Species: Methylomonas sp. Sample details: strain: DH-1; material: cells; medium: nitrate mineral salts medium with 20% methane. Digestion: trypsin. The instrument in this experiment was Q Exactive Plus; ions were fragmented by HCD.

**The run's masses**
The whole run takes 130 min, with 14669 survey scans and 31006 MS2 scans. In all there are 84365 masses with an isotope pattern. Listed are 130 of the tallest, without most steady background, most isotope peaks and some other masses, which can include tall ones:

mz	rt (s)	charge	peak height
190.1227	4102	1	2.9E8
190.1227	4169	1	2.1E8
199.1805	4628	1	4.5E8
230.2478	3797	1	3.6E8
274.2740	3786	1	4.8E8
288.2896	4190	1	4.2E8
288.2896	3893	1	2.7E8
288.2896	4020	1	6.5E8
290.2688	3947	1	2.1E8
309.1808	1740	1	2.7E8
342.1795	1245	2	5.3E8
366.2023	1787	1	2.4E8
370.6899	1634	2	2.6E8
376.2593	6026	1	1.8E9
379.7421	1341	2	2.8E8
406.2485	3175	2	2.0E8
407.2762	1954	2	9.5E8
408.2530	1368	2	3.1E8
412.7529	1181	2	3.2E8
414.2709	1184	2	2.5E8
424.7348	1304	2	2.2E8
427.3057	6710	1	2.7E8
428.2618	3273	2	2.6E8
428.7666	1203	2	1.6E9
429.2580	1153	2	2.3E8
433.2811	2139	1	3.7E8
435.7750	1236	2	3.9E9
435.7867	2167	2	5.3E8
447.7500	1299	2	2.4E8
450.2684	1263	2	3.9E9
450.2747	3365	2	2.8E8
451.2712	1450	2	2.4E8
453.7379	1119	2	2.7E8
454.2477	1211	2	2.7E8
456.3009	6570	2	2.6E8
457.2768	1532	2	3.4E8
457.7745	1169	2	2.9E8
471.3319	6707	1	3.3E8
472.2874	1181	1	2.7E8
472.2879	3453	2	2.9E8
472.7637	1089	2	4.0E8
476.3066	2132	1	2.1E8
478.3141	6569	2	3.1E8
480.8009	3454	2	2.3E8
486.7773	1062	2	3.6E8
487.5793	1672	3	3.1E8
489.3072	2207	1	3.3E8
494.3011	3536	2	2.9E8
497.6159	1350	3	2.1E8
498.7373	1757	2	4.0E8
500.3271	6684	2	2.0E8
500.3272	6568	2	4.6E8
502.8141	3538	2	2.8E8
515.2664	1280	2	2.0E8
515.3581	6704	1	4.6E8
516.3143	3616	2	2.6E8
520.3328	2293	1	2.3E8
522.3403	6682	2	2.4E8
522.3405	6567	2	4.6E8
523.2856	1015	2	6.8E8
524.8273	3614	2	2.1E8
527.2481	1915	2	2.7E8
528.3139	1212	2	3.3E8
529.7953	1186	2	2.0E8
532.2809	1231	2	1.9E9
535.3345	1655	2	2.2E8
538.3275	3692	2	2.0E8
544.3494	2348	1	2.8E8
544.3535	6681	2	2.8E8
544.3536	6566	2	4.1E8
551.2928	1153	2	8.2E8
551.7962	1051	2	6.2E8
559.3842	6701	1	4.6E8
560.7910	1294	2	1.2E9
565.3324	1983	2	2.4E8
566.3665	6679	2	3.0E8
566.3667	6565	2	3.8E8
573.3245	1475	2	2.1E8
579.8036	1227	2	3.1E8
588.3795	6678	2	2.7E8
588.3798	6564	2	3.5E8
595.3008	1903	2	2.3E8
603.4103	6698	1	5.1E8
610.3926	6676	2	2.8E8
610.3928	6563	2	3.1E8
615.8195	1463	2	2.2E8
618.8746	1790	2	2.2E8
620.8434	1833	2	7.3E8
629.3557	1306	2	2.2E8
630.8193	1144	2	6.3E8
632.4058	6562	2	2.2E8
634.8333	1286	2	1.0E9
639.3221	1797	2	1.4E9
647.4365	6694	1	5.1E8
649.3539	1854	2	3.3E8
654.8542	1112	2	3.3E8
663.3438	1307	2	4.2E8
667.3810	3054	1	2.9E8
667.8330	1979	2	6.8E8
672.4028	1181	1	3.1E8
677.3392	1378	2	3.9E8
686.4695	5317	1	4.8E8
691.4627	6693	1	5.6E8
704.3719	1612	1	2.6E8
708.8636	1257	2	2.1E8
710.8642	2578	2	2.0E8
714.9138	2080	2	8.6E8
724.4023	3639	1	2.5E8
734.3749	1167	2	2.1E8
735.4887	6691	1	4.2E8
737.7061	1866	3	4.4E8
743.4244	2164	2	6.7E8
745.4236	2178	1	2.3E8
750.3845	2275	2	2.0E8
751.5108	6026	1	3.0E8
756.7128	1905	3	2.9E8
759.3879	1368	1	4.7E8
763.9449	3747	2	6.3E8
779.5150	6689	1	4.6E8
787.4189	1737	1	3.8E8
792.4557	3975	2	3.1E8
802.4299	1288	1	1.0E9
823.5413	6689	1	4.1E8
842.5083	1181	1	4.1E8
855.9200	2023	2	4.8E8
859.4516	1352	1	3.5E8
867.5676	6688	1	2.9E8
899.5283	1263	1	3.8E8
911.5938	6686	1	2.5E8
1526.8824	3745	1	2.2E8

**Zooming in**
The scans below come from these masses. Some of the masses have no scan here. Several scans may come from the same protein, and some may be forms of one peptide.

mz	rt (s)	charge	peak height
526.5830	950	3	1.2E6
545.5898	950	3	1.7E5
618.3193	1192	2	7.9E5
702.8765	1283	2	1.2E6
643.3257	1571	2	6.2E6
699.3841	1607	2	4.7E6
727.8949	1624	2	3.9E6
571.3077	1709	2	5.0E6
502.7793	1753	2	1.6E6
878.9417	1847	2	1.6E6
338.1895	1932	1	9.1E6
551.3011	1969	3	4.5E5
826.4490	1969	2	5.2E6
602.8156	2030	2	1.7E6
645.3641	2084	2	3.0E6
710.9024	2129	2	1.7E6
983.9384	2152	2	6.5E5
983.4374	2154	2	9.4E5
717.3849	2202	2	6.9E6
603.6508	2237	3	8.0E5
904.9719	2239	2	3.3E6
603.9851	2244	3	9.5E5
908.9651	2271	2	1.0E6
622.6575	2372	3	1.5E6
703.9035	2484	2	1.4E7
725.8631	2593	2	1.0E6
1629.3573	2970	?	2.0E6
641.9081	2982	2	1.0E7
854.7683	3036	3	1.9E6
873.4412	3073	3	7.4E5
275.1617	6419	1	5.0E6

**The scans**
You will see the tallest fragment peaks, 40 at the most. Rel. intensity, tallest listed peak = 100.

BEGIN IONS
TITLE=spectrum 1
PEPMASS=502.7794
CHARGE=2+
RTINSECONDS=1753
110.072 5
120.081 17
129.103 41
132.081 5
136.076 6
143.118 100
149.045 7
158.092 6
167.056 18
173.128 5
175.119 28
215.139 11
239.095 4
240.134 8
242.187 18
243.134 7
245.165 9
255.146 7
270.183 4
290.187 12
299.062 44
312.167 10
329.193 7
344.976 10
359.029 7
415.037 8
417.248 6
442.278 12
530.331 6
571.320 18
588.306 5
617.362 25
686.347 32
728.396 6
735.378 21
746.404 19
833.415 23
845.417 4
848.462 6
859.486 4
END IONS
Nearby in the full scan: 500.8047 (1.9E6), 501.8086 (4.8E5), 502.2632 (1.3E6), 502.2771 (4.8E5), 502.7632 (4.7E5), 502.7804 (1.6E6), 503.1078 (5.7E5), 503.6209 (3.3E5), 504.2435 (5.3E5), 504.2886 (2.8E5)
Assignments: y1 at 175.119, y5 at 588.306, y6 at 735.378, y7 at 848.462, b2 at 270.183, b3 at 417.248, b4 at 530.331, y1-NH3 at 158.092, a1 at 129.103, a2 at 242.187, F immonium at 120.081
Likeliest peptide: (+57.02)-VLFINADR (fairly confident, 90%); else GSLESLLER at M+1 (doubtful, 5%)

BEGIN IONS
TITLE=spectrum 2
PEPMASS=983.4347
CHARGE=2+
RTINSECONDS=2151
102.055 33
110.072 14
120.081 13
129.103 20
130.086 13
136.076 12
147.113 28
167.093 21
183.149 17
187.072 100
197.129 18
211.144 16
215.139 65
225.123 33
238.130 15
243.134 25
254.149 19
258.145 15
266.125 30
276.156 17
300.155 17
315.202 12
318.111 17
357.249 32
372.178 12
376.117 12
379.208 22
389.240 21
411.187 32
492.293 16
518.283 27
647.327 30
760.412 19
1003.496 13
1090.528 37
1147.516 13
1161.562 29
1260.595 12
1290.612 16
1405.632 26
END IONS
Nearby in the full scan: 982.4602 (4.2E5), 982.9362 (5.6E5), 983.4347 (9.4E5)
Assignments: y1 at 147.113, y2 at 276.156, y3 at 389.240, y4 at 518.283, y5 at 647.327, y6 at 760.412, y8 at 1003.496, y9 at 1090.528, y10 at 1161.562, y11 at 1290.612, y12 at 1405.632, b2 at 243.134, b3 at 300.155, y1-H2O at 129.103, y1-NH3 at 130.086, y2-H2O at 258.145, b2-H2O at 225.123, b4-H2O at 411.187, a1 at 102.055, a2 at 215.139, internal GE at 187.072, internal GEM at 318.111, internal EIE at 372.178, internal EMD at 376.117
Likeliest peptide: ELGEMDEASNEIEELEK at M+1 (confident, 99%)

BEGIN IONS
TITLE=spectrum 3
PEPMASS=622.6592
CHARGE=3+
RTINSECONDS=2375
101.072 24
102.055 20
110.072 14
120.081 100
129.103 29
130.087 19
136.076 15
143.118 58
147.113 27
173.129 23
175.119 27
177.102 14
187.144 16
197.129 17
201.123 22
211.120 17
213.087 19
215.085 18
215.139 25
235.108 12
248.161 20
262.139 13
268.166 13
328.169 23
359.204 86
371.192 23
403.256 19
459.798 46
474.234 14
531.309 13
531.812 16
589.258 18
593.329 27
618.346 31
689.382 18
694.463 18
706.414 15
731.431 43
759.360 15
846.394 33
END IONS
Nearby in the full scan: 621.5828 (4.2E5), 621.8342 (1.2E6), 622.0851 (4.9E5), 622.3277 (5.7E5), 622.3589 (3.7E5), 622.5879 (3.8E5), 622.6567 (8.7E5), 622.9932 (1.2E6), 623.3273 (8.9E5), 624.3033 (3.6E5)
Assignments: y1 at 175.119, y3 at 359.204, y4 at 474.234, y5 at 589.258, y7 at 759.360, y8 at 846.394, b2 at 268.166, b5 at 593.329, b6 at 706.414, a1 at 143.118, E immonium at 102.055
Likeliest peptide: (+57.02)-IPPEVLNSLSGIDDPSR (leaning, 70%)

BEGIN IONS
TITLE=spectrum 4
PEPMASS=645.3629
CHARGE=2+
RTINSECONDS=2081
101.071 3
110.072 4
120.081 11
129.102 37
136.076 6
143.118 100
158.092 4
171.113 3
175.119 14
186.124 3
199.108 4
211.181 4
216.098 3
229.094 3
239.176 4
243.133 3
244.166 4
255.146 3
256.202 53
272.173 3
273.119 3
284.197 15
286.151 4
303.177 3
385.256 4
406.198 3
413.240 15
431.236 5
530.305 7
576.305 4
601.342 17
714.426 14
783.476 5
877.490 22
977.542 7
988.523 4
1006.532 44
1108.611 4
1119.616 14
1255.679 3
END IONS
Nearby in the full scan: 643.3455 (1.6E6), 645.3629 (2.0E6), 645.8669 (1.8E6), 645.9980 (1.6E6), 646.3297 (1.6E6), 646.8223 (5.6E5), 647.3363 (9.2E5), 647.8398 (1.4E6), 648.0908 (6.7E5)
Assignments: y1 at 175.119, y2 at 303.177, y3 at 431.236, y4 at 530.305, y5 at 601.342, y6 at 714.426, y7 at 877.490, y8 at 1006.532, y9 at 1119.616, b1 at 171.113, b2 at 284.197, b3 at 413.240, b4 at 576.305, y1-NH3 at 158.092, y2-NH3 at 286.151, y8-H2O at 988.523, a1 at 143.118, a2 at 256.202, internal LE at 243.133, internal LEY at 406.198, Q immonium at 101.071, Y immonium at 136.076
Likeliest peptide: (+57.02)-ILEYLAVQQR (fairly confident, 85%)

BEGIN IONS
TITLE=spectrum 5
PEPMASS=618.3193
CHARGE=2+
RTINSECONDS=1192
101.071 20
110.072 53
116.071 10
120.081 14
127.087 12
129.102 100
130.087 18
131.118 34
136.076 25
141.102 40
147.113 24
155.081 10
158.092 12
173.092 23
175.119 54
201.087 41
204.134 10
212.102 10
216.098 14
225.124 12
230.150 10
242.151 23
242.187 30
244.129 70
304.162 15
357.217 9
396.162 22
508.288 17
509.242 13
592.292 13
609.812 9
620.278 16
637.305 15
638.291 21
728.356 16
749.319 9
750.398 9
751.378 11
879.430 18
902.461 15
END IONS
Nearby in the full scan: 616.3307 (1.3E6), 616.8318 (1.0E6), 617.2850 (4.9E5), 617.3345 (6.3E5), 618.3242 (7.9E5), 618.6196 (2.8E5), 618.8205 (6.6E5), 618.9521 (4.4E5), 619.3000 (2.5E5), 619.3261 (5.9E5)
Assignments: nothing assigned
Likeliest peptide: unassigned

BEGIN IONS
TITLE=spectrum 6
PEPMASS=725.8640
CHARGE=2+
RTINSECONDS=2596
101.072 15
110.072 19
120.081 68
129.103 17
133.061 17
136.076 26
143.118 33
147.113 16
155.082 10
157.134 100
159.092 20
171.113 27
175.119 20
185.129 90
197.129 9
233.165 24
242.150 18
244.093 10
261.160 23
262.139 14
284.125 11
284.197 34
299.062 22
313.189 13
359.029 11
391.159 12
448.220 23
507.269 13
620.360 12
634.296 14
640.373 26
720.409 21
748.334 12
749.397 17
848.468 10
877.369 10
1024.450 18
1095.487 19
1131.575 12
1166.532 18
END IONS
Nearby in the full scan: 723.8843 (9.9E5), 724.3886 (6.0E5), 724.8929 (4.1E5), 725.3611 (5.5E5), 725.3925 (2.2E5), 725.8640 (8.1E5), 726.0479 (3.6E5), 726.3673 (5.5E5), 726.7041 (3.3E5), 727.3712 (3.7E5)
Assignments: y1 at 147.113, y2 at 262.139, y3 at 448.220, y4 at 634.296, y5 at 748.334, y7 at 1024.450, y8 at 1095.487, y9 at 1166.532, b2 at 185.129, b3 at 284.197, y1-H2O at 129.103, a2 at 157.134, internal VA-CO at 143.118, internal VA at 171.113, internal VAA at 242.150, internal EN at 244.093, internal FEN at 391.159, F immonium at 120.081, W immonium at 159.092
Likeliest peptide: AIVAAFENWWDK at M+1 (confident, 99%)

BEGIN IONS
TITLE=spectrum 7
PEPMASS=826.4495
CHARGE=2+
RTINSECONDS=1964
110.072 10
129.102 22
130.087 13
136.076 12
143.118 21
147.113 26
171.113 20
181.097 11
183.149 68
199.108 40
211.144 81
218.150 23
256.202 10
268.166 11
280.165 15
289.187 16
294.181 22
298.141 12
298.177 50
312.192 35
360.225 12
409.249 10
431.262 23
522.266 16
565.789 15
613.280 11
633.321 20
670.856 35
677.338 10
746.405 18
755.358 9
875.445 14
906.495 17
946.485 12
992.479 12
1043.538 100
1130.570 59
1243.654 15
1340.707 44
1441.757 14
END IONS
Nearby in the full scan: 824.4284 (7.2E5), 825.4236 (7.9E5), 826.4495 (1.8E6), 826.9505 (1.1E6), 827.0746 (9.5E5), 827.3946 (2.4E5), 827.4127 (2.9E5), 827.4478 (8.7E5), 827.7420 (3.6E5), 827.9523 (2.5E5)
Assignments: y1 at 147.113, y2 at 218.150, y3 at 289.187, y4 at 360.225, y5 at 431.262, y7 at 633.321, y8 at 746.405, y9 at 875.445, y10 at 946.485, y11 at 1043.538, y12 at 1130.570, y12++ at 565.789, y13 at 1243.654, y14 at 1340.707, y14++ at 670.856, y15 at 1441.757, b2 at 211.144, b3 at 312.192, b4 at 409.249, b9 at 906.495, y1-H2O at 129.102, y1-NH3 at 130.087, b3-H2O at 294.181, a2 at 183.149, internal PT-CO at 171.113, internal PT-H2O at 181.097, internal PT at 199.108, internal PLS-H2O at 280.165, internal PAE at 298.141, internal PLS at 298.177, internal PAELSD at 613.280
Likeliest peptide: IPTPLSPAELSDAAAAK (confident, 99%)

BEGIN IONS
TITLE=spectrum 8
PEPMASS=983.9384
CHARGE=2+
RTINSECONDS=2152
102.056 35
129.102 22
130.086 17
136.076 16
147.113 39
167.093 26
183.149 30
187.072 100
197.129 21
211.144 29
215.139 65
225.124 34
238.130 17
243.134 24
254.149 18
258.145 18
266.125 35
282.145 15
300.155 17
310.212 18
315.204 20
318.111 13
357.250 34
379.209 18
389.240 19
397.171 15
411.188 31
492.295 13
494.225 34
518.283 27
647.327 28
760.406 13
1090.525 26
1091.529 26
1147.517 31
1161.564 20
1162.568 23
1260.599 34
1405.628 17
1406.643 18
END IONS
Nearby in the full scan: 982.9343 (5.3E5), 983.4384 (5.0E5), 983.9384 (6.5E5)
Assignments: y1 at 147.113, y3 at 389.240, y4 at 518.283, y5 at 647.327, y6 at 760.406, y9 at 1090.525, y10 at 1161.564, y12 at 1405.628, b2 at 243.134, b3 at 300.155, y1-H2O at 129.102, y1-NH3 at 130.086, y2-H2O at 258.145, b2-H2O at 225.124, b3-H2O at 282.145, b4-H2O at 411.188, a1 at 102.056, a2 at 215.139, internal GE at 187.072, internal GEM at 318.111, y9 isotope at 1091.529, y10 isotope at 1162.568
Likeliest peptide: ELGEMDEASNEIEELEK at M+2 (confident, 99%)

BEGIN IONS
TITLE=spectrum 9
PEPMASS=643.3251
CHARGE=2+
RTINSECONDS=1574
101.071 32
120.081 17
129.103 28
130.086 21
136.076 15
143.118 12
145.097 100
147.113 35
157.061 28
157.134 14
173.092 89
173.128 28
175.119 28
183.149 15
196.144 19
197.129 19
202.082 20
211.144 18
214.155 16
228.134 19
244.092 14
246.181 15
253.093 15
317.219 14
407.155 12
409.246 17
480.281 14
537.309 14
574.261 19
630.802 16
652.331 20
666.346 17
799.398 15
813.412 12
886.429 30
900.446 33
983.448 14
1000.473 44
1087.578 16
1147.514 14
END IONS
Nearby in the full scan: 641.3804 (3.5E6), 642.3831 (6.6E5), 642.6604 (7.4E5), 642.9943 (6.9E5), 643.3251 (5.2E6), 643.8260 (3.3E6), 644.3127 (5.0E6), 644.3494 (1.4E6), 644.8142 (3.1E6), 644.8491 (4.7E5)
Assignments: y1 at 147.113, y2 at 246.181, y3 at 409.246, y5 at 652.331, y6 at 799.398, y7 at 886.429, y8 at 1000.473, b2 at 173.092, y1-H2O at 129.103, y1-NH3 at 130.086, y8-NH3 at 983.448, a2 at 145.097, internal NS at 202.082, internal IN at 228.134, internal DQ at 244.092, internal DQY at 407.155, Q immonium at 101.071, F immonium at 120.081, Y immonium at 136.076
Likeliest peptide: TAINSFDQYVK (confident, 99%)

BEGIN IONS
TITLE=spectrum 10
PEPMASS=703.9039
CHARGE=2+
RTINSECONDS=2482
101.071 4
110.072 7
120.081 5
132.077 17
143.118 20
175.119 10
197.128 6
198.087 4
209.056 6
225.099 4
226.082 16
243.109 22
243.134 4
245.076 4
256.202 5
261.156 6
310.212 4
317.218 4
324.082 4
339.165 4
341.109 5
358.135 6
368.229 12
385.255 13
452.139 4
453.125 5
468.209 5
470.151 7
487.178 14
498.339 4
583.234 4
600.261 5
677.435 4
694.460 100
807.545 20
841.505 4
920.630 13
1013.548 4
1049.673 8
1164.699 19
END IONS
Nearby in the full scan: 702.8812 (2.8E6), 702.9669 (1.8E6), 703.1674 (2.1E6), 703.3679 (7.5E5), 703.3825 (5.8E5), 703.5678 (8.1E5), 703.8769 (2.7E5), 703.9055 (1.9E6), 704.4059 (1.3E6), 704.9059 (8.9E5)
Assignments: y1 at 175.119, y3 at 385.255, y4 at 498.339, y6 at 694.460, y7 at 807.545, y8 at 920.630, y9 at 1049.673, y10 at 1164.699, b2 at 243.109, b3 at 358.135, b4 at 487.178, b5 at 600.261, y3-NH3 at 368.229, y6-NH3 at 677.435, b2-H2O at 225.099, b2-NH3 at 226.082, b3-NH3 at 341.109, b4-NH3 at 470.151, b5-NH3 at 583.234, internal PV at 197.128, internal EL at 243.134, internal DE at 245.076, internal IPV at 310.212, Q immonium at 101.071
Likeliest peptide: NQDELIPVLPLR (confident, 99%)

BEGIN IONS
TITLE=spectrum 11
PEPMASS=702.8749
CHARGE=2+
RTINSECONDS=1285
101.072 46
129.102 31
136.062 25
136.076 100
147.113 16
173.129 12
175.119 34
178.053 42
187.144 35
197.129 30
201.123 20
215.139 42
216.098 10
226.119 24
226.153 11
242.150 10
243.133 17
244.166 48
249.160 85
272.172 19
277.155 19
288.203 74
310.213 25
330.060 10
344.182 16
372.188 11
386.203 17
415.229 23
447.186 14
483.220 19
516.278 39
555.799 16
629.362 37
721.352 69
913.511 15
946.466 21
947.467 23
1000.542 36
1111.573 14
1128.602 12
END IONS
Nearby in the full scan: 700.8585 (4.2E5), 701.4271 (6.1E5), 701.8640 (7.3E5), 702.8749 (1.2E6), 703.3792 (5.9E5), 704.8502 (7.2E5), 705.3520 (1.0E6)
Assignments: y1 at 147.113, y2 at 244.166, y4 at 415.229, y5 at 516.278, y6 at 629.362, y9 at 913.511, y10 at 1000.542, y11 at 1128.602, b2 at 277.155, y1-H2O at 129.102, y2-H2O at 226.153, y11-NH3 at 1111.573, y11-H2O++ at 555.799, a2 at 249.160, internal SGNI at 372.188, internal LQSG at 386.203, Q immonium at 101.072, Y immonium at 136.076
Likeliest peptide: YLQSGNIITGNPK (confident, 99%)

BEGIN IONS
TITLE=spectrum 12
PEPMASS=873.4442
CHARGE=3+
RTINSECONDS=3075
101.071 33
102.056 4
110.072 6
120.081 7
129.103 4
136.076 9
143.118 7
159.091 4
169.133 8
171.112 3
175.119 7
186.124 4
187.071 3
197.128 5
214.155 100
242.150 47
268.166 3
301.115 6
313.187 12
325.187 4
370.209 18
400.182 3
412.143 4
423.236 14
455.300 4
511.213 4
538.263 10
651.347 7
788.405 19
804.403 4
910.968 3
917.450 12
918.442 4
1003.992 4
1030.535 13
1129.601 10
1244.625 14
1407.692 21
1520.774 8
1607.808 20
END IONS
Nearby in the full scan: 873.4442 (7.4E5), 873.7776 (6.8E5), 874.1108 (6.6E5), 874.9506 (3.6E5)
Assignments: y1 at 175.119, y3 at 423.236, y4 at 538.263, y5 at 651.347, y6 at 788.405, y7 at 917.450, y8 at 1030.535, y9 at 1129.601, y10 at 1244.625, y11 at 1407.692, y12 at 1520.774, y13 at 1607.808, y13++ at 804.403, y15++ at 910.968, y17++ at 1003.992, b2 at 242.150, b3 at 313.187, b4 at 370.209, a1 at 101.071, a2 at 214.155, internal GI-CO at 143.118, internal GI at 171.112, internal EG at 187.071, internal GEN at 301.115, internal GENV at 400.182, E immonium at 102.056, H immonium at 110.072, F immonium at 120.081, Y immonium at 136.076
Likeliest peptide: (+57.02)-ALAGIEGENVSLYDVLEHIDFTR (leaning, 75%)

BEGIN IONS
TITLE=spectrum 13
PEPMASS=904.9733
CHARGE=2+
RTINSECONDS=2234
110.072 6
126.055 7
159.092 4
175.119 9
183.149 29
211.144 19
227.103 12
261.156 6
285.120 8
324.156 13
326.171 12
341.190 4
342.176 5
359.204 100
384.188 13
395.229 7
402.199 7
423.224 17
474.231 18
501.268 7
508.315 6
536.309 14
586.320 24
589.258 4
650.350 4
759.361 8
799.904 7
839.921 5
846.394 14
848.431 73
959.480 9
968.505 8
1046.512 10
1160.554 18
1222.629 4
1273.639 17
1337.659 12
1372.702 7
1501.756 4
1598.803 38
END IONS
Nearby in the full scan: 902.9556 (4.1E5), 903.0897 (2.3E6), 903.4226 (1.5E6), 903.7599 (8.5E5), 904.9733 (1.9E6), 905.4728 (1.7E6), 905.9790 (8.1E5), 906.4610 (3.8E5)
Assignments: y1 at 175.119, y3 at 359.204, y4 at 474.231, y5 at 589.258, y7 at 759.361, y8 at 846.394, y9 at 959.480, y10 at 1046.512, y11 at 1160.554, y12 at 1273.639, y13 at 1372.702, y14 at 1501.756, y15 at 1598.803, y15++ at 799.904, y16++ at 848.431, b2 at 211.144, b5 at 536.309, y3-H2O at 341.190, y3-NH3 at 342.176, y16-NH3++ at 839.921, a2 at 183.149, a5 at 508.315, internal PE at 227.103, internal PPE at 324.156, internal PEV at 326.171, internal NSLS at 402.199, internal PPEV at 423.224, internal PPEVLN at 650.350
Likeliest peptide: IPPEVLNSLSGIDDPSR (confident, 99%)

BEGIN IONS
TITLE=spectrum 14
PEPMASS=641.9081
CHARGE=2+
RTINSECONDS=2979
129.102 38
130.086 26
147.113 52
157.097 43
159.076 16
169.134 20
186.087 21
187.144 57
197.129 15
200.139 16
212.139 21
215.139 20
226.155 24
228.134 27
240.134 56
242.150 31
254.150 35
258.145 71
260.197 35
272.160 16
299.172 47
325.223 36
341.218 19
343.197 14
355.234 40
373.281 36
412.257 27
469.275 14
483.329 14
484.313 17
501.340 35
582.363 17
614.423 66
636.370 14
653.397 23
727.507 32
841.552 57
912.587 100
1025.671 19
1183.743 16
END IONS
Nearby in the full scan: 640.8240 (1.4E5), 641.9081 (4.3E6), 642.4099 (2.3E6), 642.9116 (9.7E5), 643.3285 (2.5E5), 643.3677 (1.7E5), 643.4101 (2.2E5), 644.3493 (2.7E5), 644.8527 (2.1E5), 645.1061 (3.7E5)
Assignments: y1 at 147.113, y2 at 260.197, y3 at 373.281, y4 at 501.340, y5 at 614.423, y6 at 727.507, y7 at 841.552, y8 at 912.587, y9 at 1025.671, y11 at 1183.743, b2 at 157.097, b3 at 258.145, y1-NH3 at 130.086, y4-H2O at 483.329, y4-NH3 at 484.313, b3-H2O at 240.134, a2 at 129.102, internal GT at 159.076, internal AN at 186.087, internal TL-CO at 187.144, internal TL-H2O at 197.129, internal NI-CO at 200.139, internal TL at 215.139, internal NI at 228.134, internal LQ at 242.150, internal GTL-H2O at 254.150, internal GTL at 272.160, internal LAN at 299.172, internal NIL at 341.218, internal GTLA at 343.197, internal ILQ at 355.234, internal LANI at 412.257, internal NILQ at 469.275
Likeliest peptide: VGTLANILQLLK (confident, 99%)

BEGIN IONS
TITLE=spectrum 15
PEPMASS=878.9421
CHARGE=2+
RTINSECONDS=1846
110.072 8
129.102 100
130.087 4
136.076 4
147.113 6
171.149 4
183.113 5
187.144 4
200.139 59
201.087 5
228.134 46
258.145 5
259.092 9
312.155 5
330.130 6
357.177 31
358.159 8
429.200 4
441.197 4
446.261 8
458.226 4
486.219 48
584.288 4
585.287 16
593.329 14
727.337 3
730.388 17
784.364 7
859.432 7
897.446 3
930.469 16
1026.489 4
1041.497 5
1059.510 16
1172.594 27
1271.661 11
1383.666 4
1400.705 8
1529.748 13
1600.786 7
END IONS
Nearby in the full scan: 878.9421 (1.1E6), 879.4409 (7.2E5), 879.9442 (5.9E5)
Assignments: y1 at 147.113, y4 at 446.261, y5 at 593.329, y6 at 730.388, y7 at 859.432, y8 at 930.469, y9 at 1059.510, y10 at 1172.594, y11 at 1271.661, y12 at 1400.705, y13 at 1529.748, y14 at 1600.786, b2 at 228.134, b3 at 357.177, b4 at 486.219, b5 at 585.287, y1-NH3 at 130.087, y2-H2O at 258.145, y9-H2O at 1041.497, a1 at 129.102, a2 at 200.139, a4 at 458.226, internal AE at 201.087, internal EE at 259.092, internal AEE at 330.130, internal EEV at 358.159, internal AEEV at 429.200, H immonium at 110.072
Likeliest peptide: (+57.02)-VAEEVLEAEHFGLEK (fairly confident, 90%)

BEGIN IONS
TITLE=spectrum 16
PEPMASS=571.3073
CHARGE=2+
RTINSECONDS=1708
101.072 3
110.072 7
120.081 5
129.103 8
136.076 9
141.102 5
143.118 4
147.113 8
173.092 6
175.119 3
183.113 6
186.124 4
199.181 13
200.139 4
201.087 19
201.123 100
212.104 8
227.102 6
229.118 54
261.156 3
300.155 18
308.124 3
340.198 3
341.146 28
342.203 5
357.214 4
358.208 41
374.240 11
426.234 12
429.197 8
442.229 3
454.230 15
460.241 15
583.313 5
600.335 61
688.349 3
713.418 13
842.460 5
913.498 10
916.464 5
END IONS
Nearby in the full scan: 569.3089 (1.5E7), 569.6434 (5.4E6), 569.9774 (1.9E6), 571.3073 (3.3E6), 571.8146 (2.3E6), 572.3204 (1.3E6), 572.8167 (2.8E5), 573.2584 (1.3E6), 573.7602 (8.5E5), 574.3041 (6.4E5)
Assignments: y1 at 147.113, y3 at 374.240, y5 at 600.335, y6 at 713.418, y6++ at 357.214, y7 at 842.460, y8 at 913.498, b2 at 229.118, b3 at 300.155, b4 at 429.197, y1-H2O at 129.103, y5-NH3 at 583.313, a2 at 201.123, internal AE-CO at 173.092, internal AE at 201.087, internal PE at 227.102, internal PEN at 341.146, internal IPEN at 454.230
Likeliest peptide: DLAEIPENIK (confident, 99%)
Probably mixed in: LLDIVEPTDK, 2+, precursor 571.82. Ions: b3 at 342.203, y4 at 460.241, y6 at 688.349, y8 at 916.464

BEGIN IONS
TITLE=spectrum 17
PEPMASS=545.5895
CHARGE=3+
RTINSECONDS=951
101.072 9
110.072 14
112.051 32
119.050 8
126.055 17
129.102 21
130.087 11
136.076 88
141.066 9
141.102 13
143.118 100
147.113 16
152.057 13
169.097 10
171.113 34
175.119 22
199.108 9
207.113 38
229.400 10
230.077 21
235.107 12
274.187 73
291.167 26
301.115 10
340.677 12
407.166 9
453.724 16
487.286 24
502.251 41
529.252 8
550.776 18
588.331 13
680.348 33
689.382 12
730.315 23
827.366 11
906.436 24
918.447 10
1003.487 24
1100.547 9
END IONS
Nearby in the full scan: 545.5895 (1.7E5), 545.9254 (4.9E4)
Assignments: y1 at 175.119, y2 at 274.187, y5 at 680.348, y5++ at 340.677, y7 at 906.436, y7++ at 453.724, y8 at 1003.487, y8++ at 502.251, y9 at 1100.547, y9++ at 550.776, b2 at 235.107, a2 at 207.113, internal AP-CO at 141.102, internal AP at 169.097, internal DN at 230.077, internal ADN at 301.115, internal PH(+57.02)D at 407.166, internal PPEPH(+57.02)D at 730.315, H immonium at 110.072, Y immonium at 136.076
Likeliest peptide: YADNAPPPEPH(+57.02)DVR (tentative, 60%); else YADNAPPPEPHD(+57.02)VR (doubtful, 10%)

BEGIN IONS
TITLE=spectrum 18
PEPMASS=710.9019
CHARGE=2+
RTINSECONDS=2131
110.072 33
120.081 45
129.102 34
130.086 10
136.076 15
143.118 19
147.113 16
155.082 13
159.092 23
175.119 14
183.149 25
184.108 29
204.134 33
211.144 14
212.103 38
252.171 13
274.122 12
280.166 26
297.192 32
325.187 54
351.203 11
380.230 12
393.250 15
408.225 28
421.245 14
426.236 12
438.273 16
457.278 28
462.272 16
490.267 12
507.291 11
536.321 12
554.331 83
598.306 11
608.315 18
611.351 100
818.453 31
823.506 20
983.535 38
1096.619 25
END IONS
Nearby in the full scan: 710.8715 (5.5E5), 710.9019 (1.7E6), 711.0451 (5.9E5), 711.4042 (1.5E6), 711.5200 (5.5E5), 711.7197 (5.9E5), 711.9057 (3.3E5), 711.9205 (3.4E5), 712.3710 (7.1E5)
Assignments: y1 at 147.113, y2 at 204.134, y5 at 457.278, y6 at 554.331, y7 at 611.351, y9 at 823.506, y10 at 983.535, y11 at 1096.619, b2 at 212.103, b3 at 325.187, b4 at 438.273, b5 at 598.306, y1-H2O at 129.102, y1-NH3 at 130.086, a2 at 184.108, a3 at 297.192, internal GP at 155.082, internal PI-CO at 183.149, internal PI at 211.144, internal LC(+57.02) at 274.122, internal VGPP at 351.203, internal PPGVG at 408.225
Likeliest peptide: (+57.02)-GPILC(+57.02)LVGPPGVGK (leaning, 70%)

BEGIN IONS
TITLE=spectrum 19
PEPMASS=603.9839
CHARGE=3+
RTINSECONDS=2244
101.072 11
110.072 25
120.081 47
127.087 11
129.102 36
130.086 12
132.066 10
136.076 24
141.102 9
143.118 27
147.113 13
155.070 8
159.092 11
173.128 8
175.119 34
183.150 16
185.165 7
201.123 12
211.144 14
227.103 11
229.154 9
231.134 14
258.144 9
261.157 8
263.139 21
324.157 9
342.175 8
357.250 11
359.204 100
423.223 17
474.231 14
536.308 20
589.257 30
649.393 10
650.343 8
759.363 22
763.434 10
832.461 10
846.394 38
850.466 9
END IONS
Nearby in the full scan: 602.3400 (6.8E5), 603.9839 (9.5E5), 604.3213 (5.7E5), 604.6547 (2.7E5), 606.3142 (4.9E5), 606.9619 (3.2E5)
Assignments: y1 at 175.119, y3 at 359.204, y4 at 474.231, y5 at 589.257, y7 at 759.363, y8 at 846.394, b2 at 211.144, b5 at 536.308, b6 at 649.393, b7 at 763.434, b8 at 850.466, y3-NH3 at 342.175, b8-H2O at 832.461, a2 at 183.150, internal SL-CO at 173.128, internal SL at 201.123, internal PE at 227.103, internal LSG at 258.144, internal PPE at 324.157, internal PPEV at 423.223
Likeliest peptide: IPPEVLNSLSGIDDPSR at M+1 (confident, 99%)

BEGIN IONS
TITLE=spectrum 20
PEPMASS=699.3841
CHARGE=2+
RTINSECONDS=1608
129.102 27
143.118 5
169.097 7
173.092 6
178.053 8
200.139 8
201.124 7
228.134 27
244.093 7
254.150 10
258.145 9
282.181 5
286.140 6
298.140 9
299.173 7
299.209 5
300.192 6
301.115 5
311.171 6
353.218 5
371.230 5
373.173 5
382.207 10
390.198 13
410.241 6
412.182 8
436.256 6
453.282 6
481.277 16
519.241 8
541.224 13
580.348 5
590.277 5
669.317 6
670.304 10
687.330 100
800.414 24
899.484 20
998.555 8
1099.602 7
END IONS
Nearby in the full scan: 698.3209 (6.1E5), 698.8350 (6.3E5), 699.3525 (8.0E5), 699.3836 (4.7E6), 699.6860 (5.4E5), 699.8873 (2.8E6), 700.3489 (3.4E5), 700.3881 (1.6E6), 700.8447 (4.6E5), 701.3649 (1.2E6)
Assignments: y3 at 390.198, y4 at 519.241, y5 at 590.277, y6 at 687.330, y7 at 800.414, y8 at 899.484, y9 at 998.555, y10 at 1099.602, b3 at 228.134, b4 at 299.173, y1-H2O at 129.102, y2-H2O at 258.145, y3-NH3 at 373.173, y6-H2O at 669.317, y6-NH3 at 670.304, b5-H2O at 382.207, b6-H2O at 481.277, b7-H2O at 580.348, a3 at 200.139, internal PA at 169.097, internal AT at 173.092, internal TV at 201.124, internal EN at 244.093, internal IPA at 282.181, internal PAE at 298.140, internal TVV at 300.192, internal ATVV at 371.230, internal PAEN at 412.182, internal PAENE at 541.224
Likeliest peptide: GGIATVVIPAENEK (confident, 99%)

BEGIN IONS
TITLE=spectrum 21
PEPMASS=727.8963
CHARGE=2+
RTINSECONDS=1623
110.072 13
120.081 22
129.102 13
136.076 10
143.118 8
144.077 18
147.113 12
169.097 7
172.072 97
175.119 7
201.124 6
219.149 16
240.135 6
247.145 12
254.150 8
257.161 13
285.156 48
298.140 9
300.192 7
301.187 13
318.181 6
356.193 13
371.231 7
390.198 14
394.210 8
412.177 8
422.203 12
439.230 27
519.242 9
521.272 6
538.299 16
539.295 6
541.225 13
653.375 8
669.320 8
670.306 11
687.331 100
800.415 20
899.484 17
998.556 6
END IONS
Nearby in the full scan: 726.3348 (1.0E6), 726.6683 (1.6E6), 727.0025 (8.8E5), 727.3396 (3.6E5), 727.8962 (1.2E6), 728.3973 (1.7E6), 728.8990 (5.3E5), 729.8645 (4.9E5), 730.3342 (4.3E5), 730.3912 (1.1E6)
Relative to scan 20, this peptide measures about 57.02 Da heavier. Shared peaks include that scan's y3, y4, y6, y7, y8 and y9. Moved by the same mass: that scan's b3 to 285.156, b4 to 356.193.
Assignments: y1 at 147.113, y3 at 390.198, y4 at 519.242, y6 at 687.331, y7 at 800.415, y8 at 899.484, y9 at 998.556, b2 at 172.072, b3 at 285.156, b4 at 356.193, y1-H2O at 129.102, y6-H2O at 669.320, y6-NH3 at 670.306, b5-H2O at 439.230, b6-H2O at 538.299, a2 at 144.077, a3 at 257.161, internal PA at 169.097, internal TV at 201.124, internal PAE at 298.140, internal TVV at 300.192, internal ATVV at 371.231, internal PAENE at 541.225
Likeliest peptide: (+57.02)-GGIATVVIPAENEK (leaning, 75%)

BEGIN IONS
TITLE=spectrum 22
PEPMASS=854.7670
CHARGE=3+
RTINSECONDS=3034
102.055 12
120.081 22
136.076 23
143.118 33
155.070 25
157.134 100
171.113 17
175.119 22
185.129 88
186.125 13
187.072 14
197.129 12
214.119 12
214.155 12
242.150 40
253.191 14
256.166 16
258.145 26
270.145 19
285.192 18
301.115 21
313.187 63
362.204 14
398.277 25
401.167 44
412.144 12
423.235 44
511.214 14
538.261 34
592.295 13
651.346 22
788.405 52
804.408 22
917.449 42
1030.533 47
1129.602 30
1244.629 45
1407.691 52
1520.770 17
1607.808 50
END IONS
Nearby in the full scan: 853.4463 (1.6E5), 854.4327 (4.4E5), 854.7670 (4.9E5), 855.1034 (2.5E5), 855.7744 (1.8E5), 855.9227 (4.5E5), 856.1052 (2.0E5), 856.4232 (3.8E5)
Assignments: y1 at 175.119, y3 at 423.235, y4 at 538.261, y5 at 651.346, y6 at 788.405, y7 at 917.449, y8 at 1030.533, y9 at 1129.602, y10 at 1244.629, y11 at 1407.691, y12 at 1520.770, y13 at 1607.808, y13++ at 804.408, b2 at 185.129, b3 at 256.166, b4 at 313.187, a2 at 157.134, a4 at 285.192, internal GI-CO at 143.118, internal GI at 171.113, internal NV-CO at 186.125, internal EG at 187.072, internal NV at 214.119, internal LAG at 242.150, internal GEN at 301.115, E immonium at 102.055, F immonium at 120.081, Y immonium at 136.076
Likeliest peptide: ALAGIEGENVSLYDVLEHIDFTR at M+1 (confident, 98%)

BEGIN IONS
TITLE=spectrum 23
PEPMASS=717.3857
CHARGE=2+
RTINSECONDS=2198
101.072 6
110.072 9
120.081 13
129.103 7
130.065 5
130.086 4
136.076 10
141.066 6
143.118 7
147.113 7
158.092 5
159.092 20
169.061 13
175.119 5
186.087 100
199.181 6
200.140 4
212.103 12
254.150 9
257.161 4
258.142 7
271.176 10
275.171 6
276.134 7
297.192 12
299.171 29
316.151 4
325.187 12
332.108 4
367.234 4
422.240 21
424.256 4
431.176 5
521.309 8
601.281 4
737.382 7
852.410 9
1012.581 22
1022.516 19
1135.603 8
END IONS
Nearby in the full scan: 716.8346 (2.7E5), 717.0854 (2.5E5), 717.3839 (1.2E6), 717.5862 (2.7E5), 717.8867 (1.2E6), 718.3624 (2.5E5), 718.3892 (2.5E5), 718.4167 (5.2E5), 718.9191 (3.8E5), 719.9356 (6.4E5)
Assignments: y1 at 147.113, y2 at 275.171, y3 at 422.240, y4 at 521.309, y6 at 737.382, y7 at 852.410, y9 at 1022.516, y10 at 1135.603, b2 at 186.087, b3 at 299.171, y1-H2O at 129.103, y1-NH3 at 130.086, y2-H2O at 257.161, y2-NH3 at 258.142, b2-NH3 at 169.061, a2 at 158.092, a3 at 271.176, internal FQ at 276.134, internal IDS at 316.151, internal DSE at 332.108, internal DSEV at 431.176, Q immonium at 101.072, F immonium at 120.081
Likeliest peptide: ANILGIDSEVFQK (confident, 99%)

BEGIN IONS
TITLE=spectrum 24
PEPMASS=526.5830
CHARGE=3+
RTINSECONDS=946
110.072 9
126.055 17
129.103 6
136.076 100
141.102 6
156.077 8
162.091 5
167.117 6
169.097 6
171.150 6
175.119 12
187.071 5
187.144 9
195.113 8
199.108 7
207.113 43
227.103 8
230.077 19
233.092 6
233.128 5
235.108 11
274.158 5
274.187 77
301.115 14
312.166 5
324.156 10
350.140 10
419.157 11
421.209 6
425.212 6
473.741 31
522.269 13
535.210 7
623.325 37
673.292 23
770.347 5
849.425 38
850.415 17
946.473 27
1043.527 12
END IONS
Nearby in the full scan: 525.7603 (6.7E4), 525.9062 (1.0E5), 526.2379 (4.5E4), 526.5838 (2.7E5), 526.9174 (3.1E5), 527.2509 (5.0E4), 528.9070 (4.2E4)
Assignments: y1 at 175.119, y2 at 274.187, y3++ at 195.113, y5 at 623.325, y5++ at 312.166, y7 at 849.425, y7++ at 425.212, y8 at 946.473, y8++ at 473.741, y9 at 1043.527, y9++ at 522.269, b2 at 235.108, b3 at 350.140, b5 at 535.210, a2 at 207.113, internal AP-CO at 141.102, internal AP at 169.097, internal AD at 187.071, internal PE-CO at 199.108, internal PE at 227.103, internal DN at 230.077, internal ADN at 301.115, internal PPE at 324.156, internal PPPE at 421.209, internal PPEPHD at 673.292, H immonium at 110.072, Y immonium at 136.076
Likeliest peptide: YADNAPPPEPHDVR (confident, 99%)

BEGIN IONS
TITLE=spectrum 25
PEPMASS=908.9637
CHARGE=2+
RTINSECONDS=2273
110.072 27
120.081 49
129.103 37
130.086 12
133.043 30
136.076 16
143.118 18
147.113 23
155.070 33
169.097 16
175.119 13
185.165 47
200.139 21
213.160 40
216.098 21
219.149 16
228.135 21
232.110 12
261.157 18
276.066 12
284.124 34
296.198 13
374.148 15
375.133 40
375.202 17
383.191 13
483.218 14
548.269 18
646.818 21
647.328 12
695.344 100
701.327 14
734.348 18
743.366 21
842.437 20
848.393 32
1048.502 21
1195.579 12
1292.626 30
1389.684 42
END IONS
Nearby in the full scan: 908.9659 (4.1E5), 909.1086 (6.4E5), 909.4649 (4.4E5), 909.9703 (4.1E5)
Assignments: y1 at 147.113, y5 at 548.269, y6 at 734.348, y7 at 848.393, y9 at 1048.502, y10 at 1195.579, y11 at 1292.626, y11++ at 646.818, y12 at 1389.684, y12++ at 695.344, b2 at 213.160, y1-H2O at 129.103, y1-NH3 at 130.086, y13-H2O++ at 743.366, b3-H2O at 296.198, a2 at 185.165, internal IN-CO at 200.139, internal TN at 216.098, internal IN at 228.135, F immonium at 120.081
Likeliest peptide: VLTNPPFSINWGNTEK (confident, 99%)

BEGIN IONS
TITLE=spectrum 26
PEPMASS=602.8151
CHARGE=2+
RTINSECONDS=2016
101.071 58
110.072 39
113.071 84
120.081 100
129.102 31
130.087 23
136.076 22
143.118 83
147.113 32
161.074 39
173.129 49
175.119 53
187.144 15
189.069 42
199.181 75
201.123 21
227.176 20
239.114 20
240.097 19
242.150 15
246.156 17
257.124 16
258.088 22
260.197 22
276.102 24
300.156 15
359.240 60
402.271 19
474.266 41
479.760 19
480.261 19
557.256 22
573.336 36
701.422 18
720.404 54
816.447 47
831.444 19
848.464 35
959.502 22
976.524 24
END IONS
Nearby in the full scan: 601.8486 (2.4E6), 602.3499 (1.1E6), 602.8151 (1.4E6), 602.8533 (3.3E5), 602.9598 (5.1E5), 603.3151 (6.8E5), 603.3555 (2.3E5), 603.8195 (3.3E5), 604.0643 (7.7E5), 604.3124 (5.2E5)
Assignments: y1 at 147.113, y2 at 260.197, y4 at 402.271, y7 at 701.422, y8 at 816.447, b2 at 189.069, b3 at 276.102, y1-H2O at 129.102, y1-NH3 at 130.087, b3-H2O at 258.088, a2 at 161.074, internal IDA at 300.156
Likeliest peptide: GMSIDALDAAIK (confident, 99%)

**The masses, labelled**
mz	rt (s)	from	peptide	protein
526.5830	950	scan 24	YADNAPPPEPHDVR	site-specific DNA-methyltransferase (adenine-specific) (A0AA91DG87)
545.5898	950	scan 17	YADNAPPPEPH(+57.02)DVR (uncertain)	site-specific DNA-methyltransferase (adenine-specific) (A0AA91DG87), if the peptide is right
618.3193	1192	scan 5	not assigned	-
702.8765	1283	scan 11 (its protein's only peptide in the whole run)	YLQSGNIITGNPK	Inositol-1-monophosphatase (A0A291IME9) (rests on one peptide)
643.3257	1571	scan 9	TAINSFDQYVK	lon
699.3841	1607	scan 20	GGIATVVIPAENEK	a variant or close relative of lon
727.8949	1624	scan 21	(+57.02)-GGIATVVIPAENEK (uncertain)	a variant or close relative of lon, if the peptide is right
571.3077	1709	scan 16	DLAEIPENIK	lon
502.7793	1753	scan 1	(+57.02)-VLFINADR	site-specific DNA-methyltransferase (adenine-specific) (A0AA91DG87)
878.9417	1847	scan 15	(+57.02)-VAEEVLEAEHFGLEK	lon
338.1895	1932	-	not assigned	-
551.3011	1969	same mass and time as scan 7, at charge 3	IPTPLSPAELSDAAAAK	lon
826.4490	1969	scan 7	IPTPLSPAELSDAAAAK	lon
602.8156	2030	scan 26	GMSIDALDAAIK	lon
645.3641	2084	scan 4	(+57.02)-ILEYLAVQQR	lon
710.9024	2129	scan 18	(+57.02)-GPILC(+57.02)LVGPPGVGK (uncertain)	lon, if the peptide is right
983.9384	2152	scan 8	ELGEMDEASNEIEELEK at M+2	lon
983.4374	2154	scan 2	ELGEMDEASNEIEELEK at M+1	lon
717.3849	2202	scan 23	ANILGIDSEVFQK	lon
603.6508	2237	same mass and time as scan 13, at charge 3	IPPEVLNSLSGIDDPSR	lon
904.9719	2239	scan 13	IPPEVLNSLSGIDDPSR	lon
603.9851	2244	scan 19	IPPEVLNSLSGIDDPSR at M+1	lon
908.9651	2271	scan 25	VLTNPPFSINWGNTEK	site-specific DNA-methyltransferase (adenine-specific) (A0AA91DG87)
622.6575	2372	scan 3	(+57.02)-IPPEVLNSLSGIDDPSR (uncertain)	lon, if the peptide is right
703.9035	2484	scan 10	NQDELIPVLPLR	lon
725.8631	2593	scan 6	AIVAAFENWWDK at M+1	site-specific DNA-methyltransferase (adenine-specific) (A0AA91DG87)
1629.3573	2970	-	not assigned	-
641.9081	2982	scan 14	VGTLANILQLLK	lon
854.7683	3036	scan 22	ALAGIEGENVSLYDVLEHIDFTR at M+1	site-specific DNA-methyltransferase (adenine-specific) (A0AA91DG87)
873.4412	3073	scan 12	(+57.02)-ALAGIEGENVSLYDVLEHIDFTR (uncertain)	site-specific DNA-methyltransferase (adenine-specific) (A0AA91DG87), if the peptide is right
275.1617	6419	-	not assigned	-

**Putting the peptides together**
- Scans 1, 6, 22, 24 and 25: 5 peptides of site-specific DNA-methyltransferase (adenine-specific) (A1356_22600, A0AA91DG87, Methylomonas koyamae). These scans cover residues 109-131, 290-305, 425-432, 485-498 and 793-804 of its 833 residues. Scans 12 and 17 may belong here too.
- Scans 2, 4, 7, 8, 9, 10, 13, 14, 15, 16, 19, 20, 23 and 26: 12 peptides of Lon protease (lon, A0A177MXJ8, Methylomonas koyamae) or of its close relatives. Scans 3, 18 and 21 may belong here too.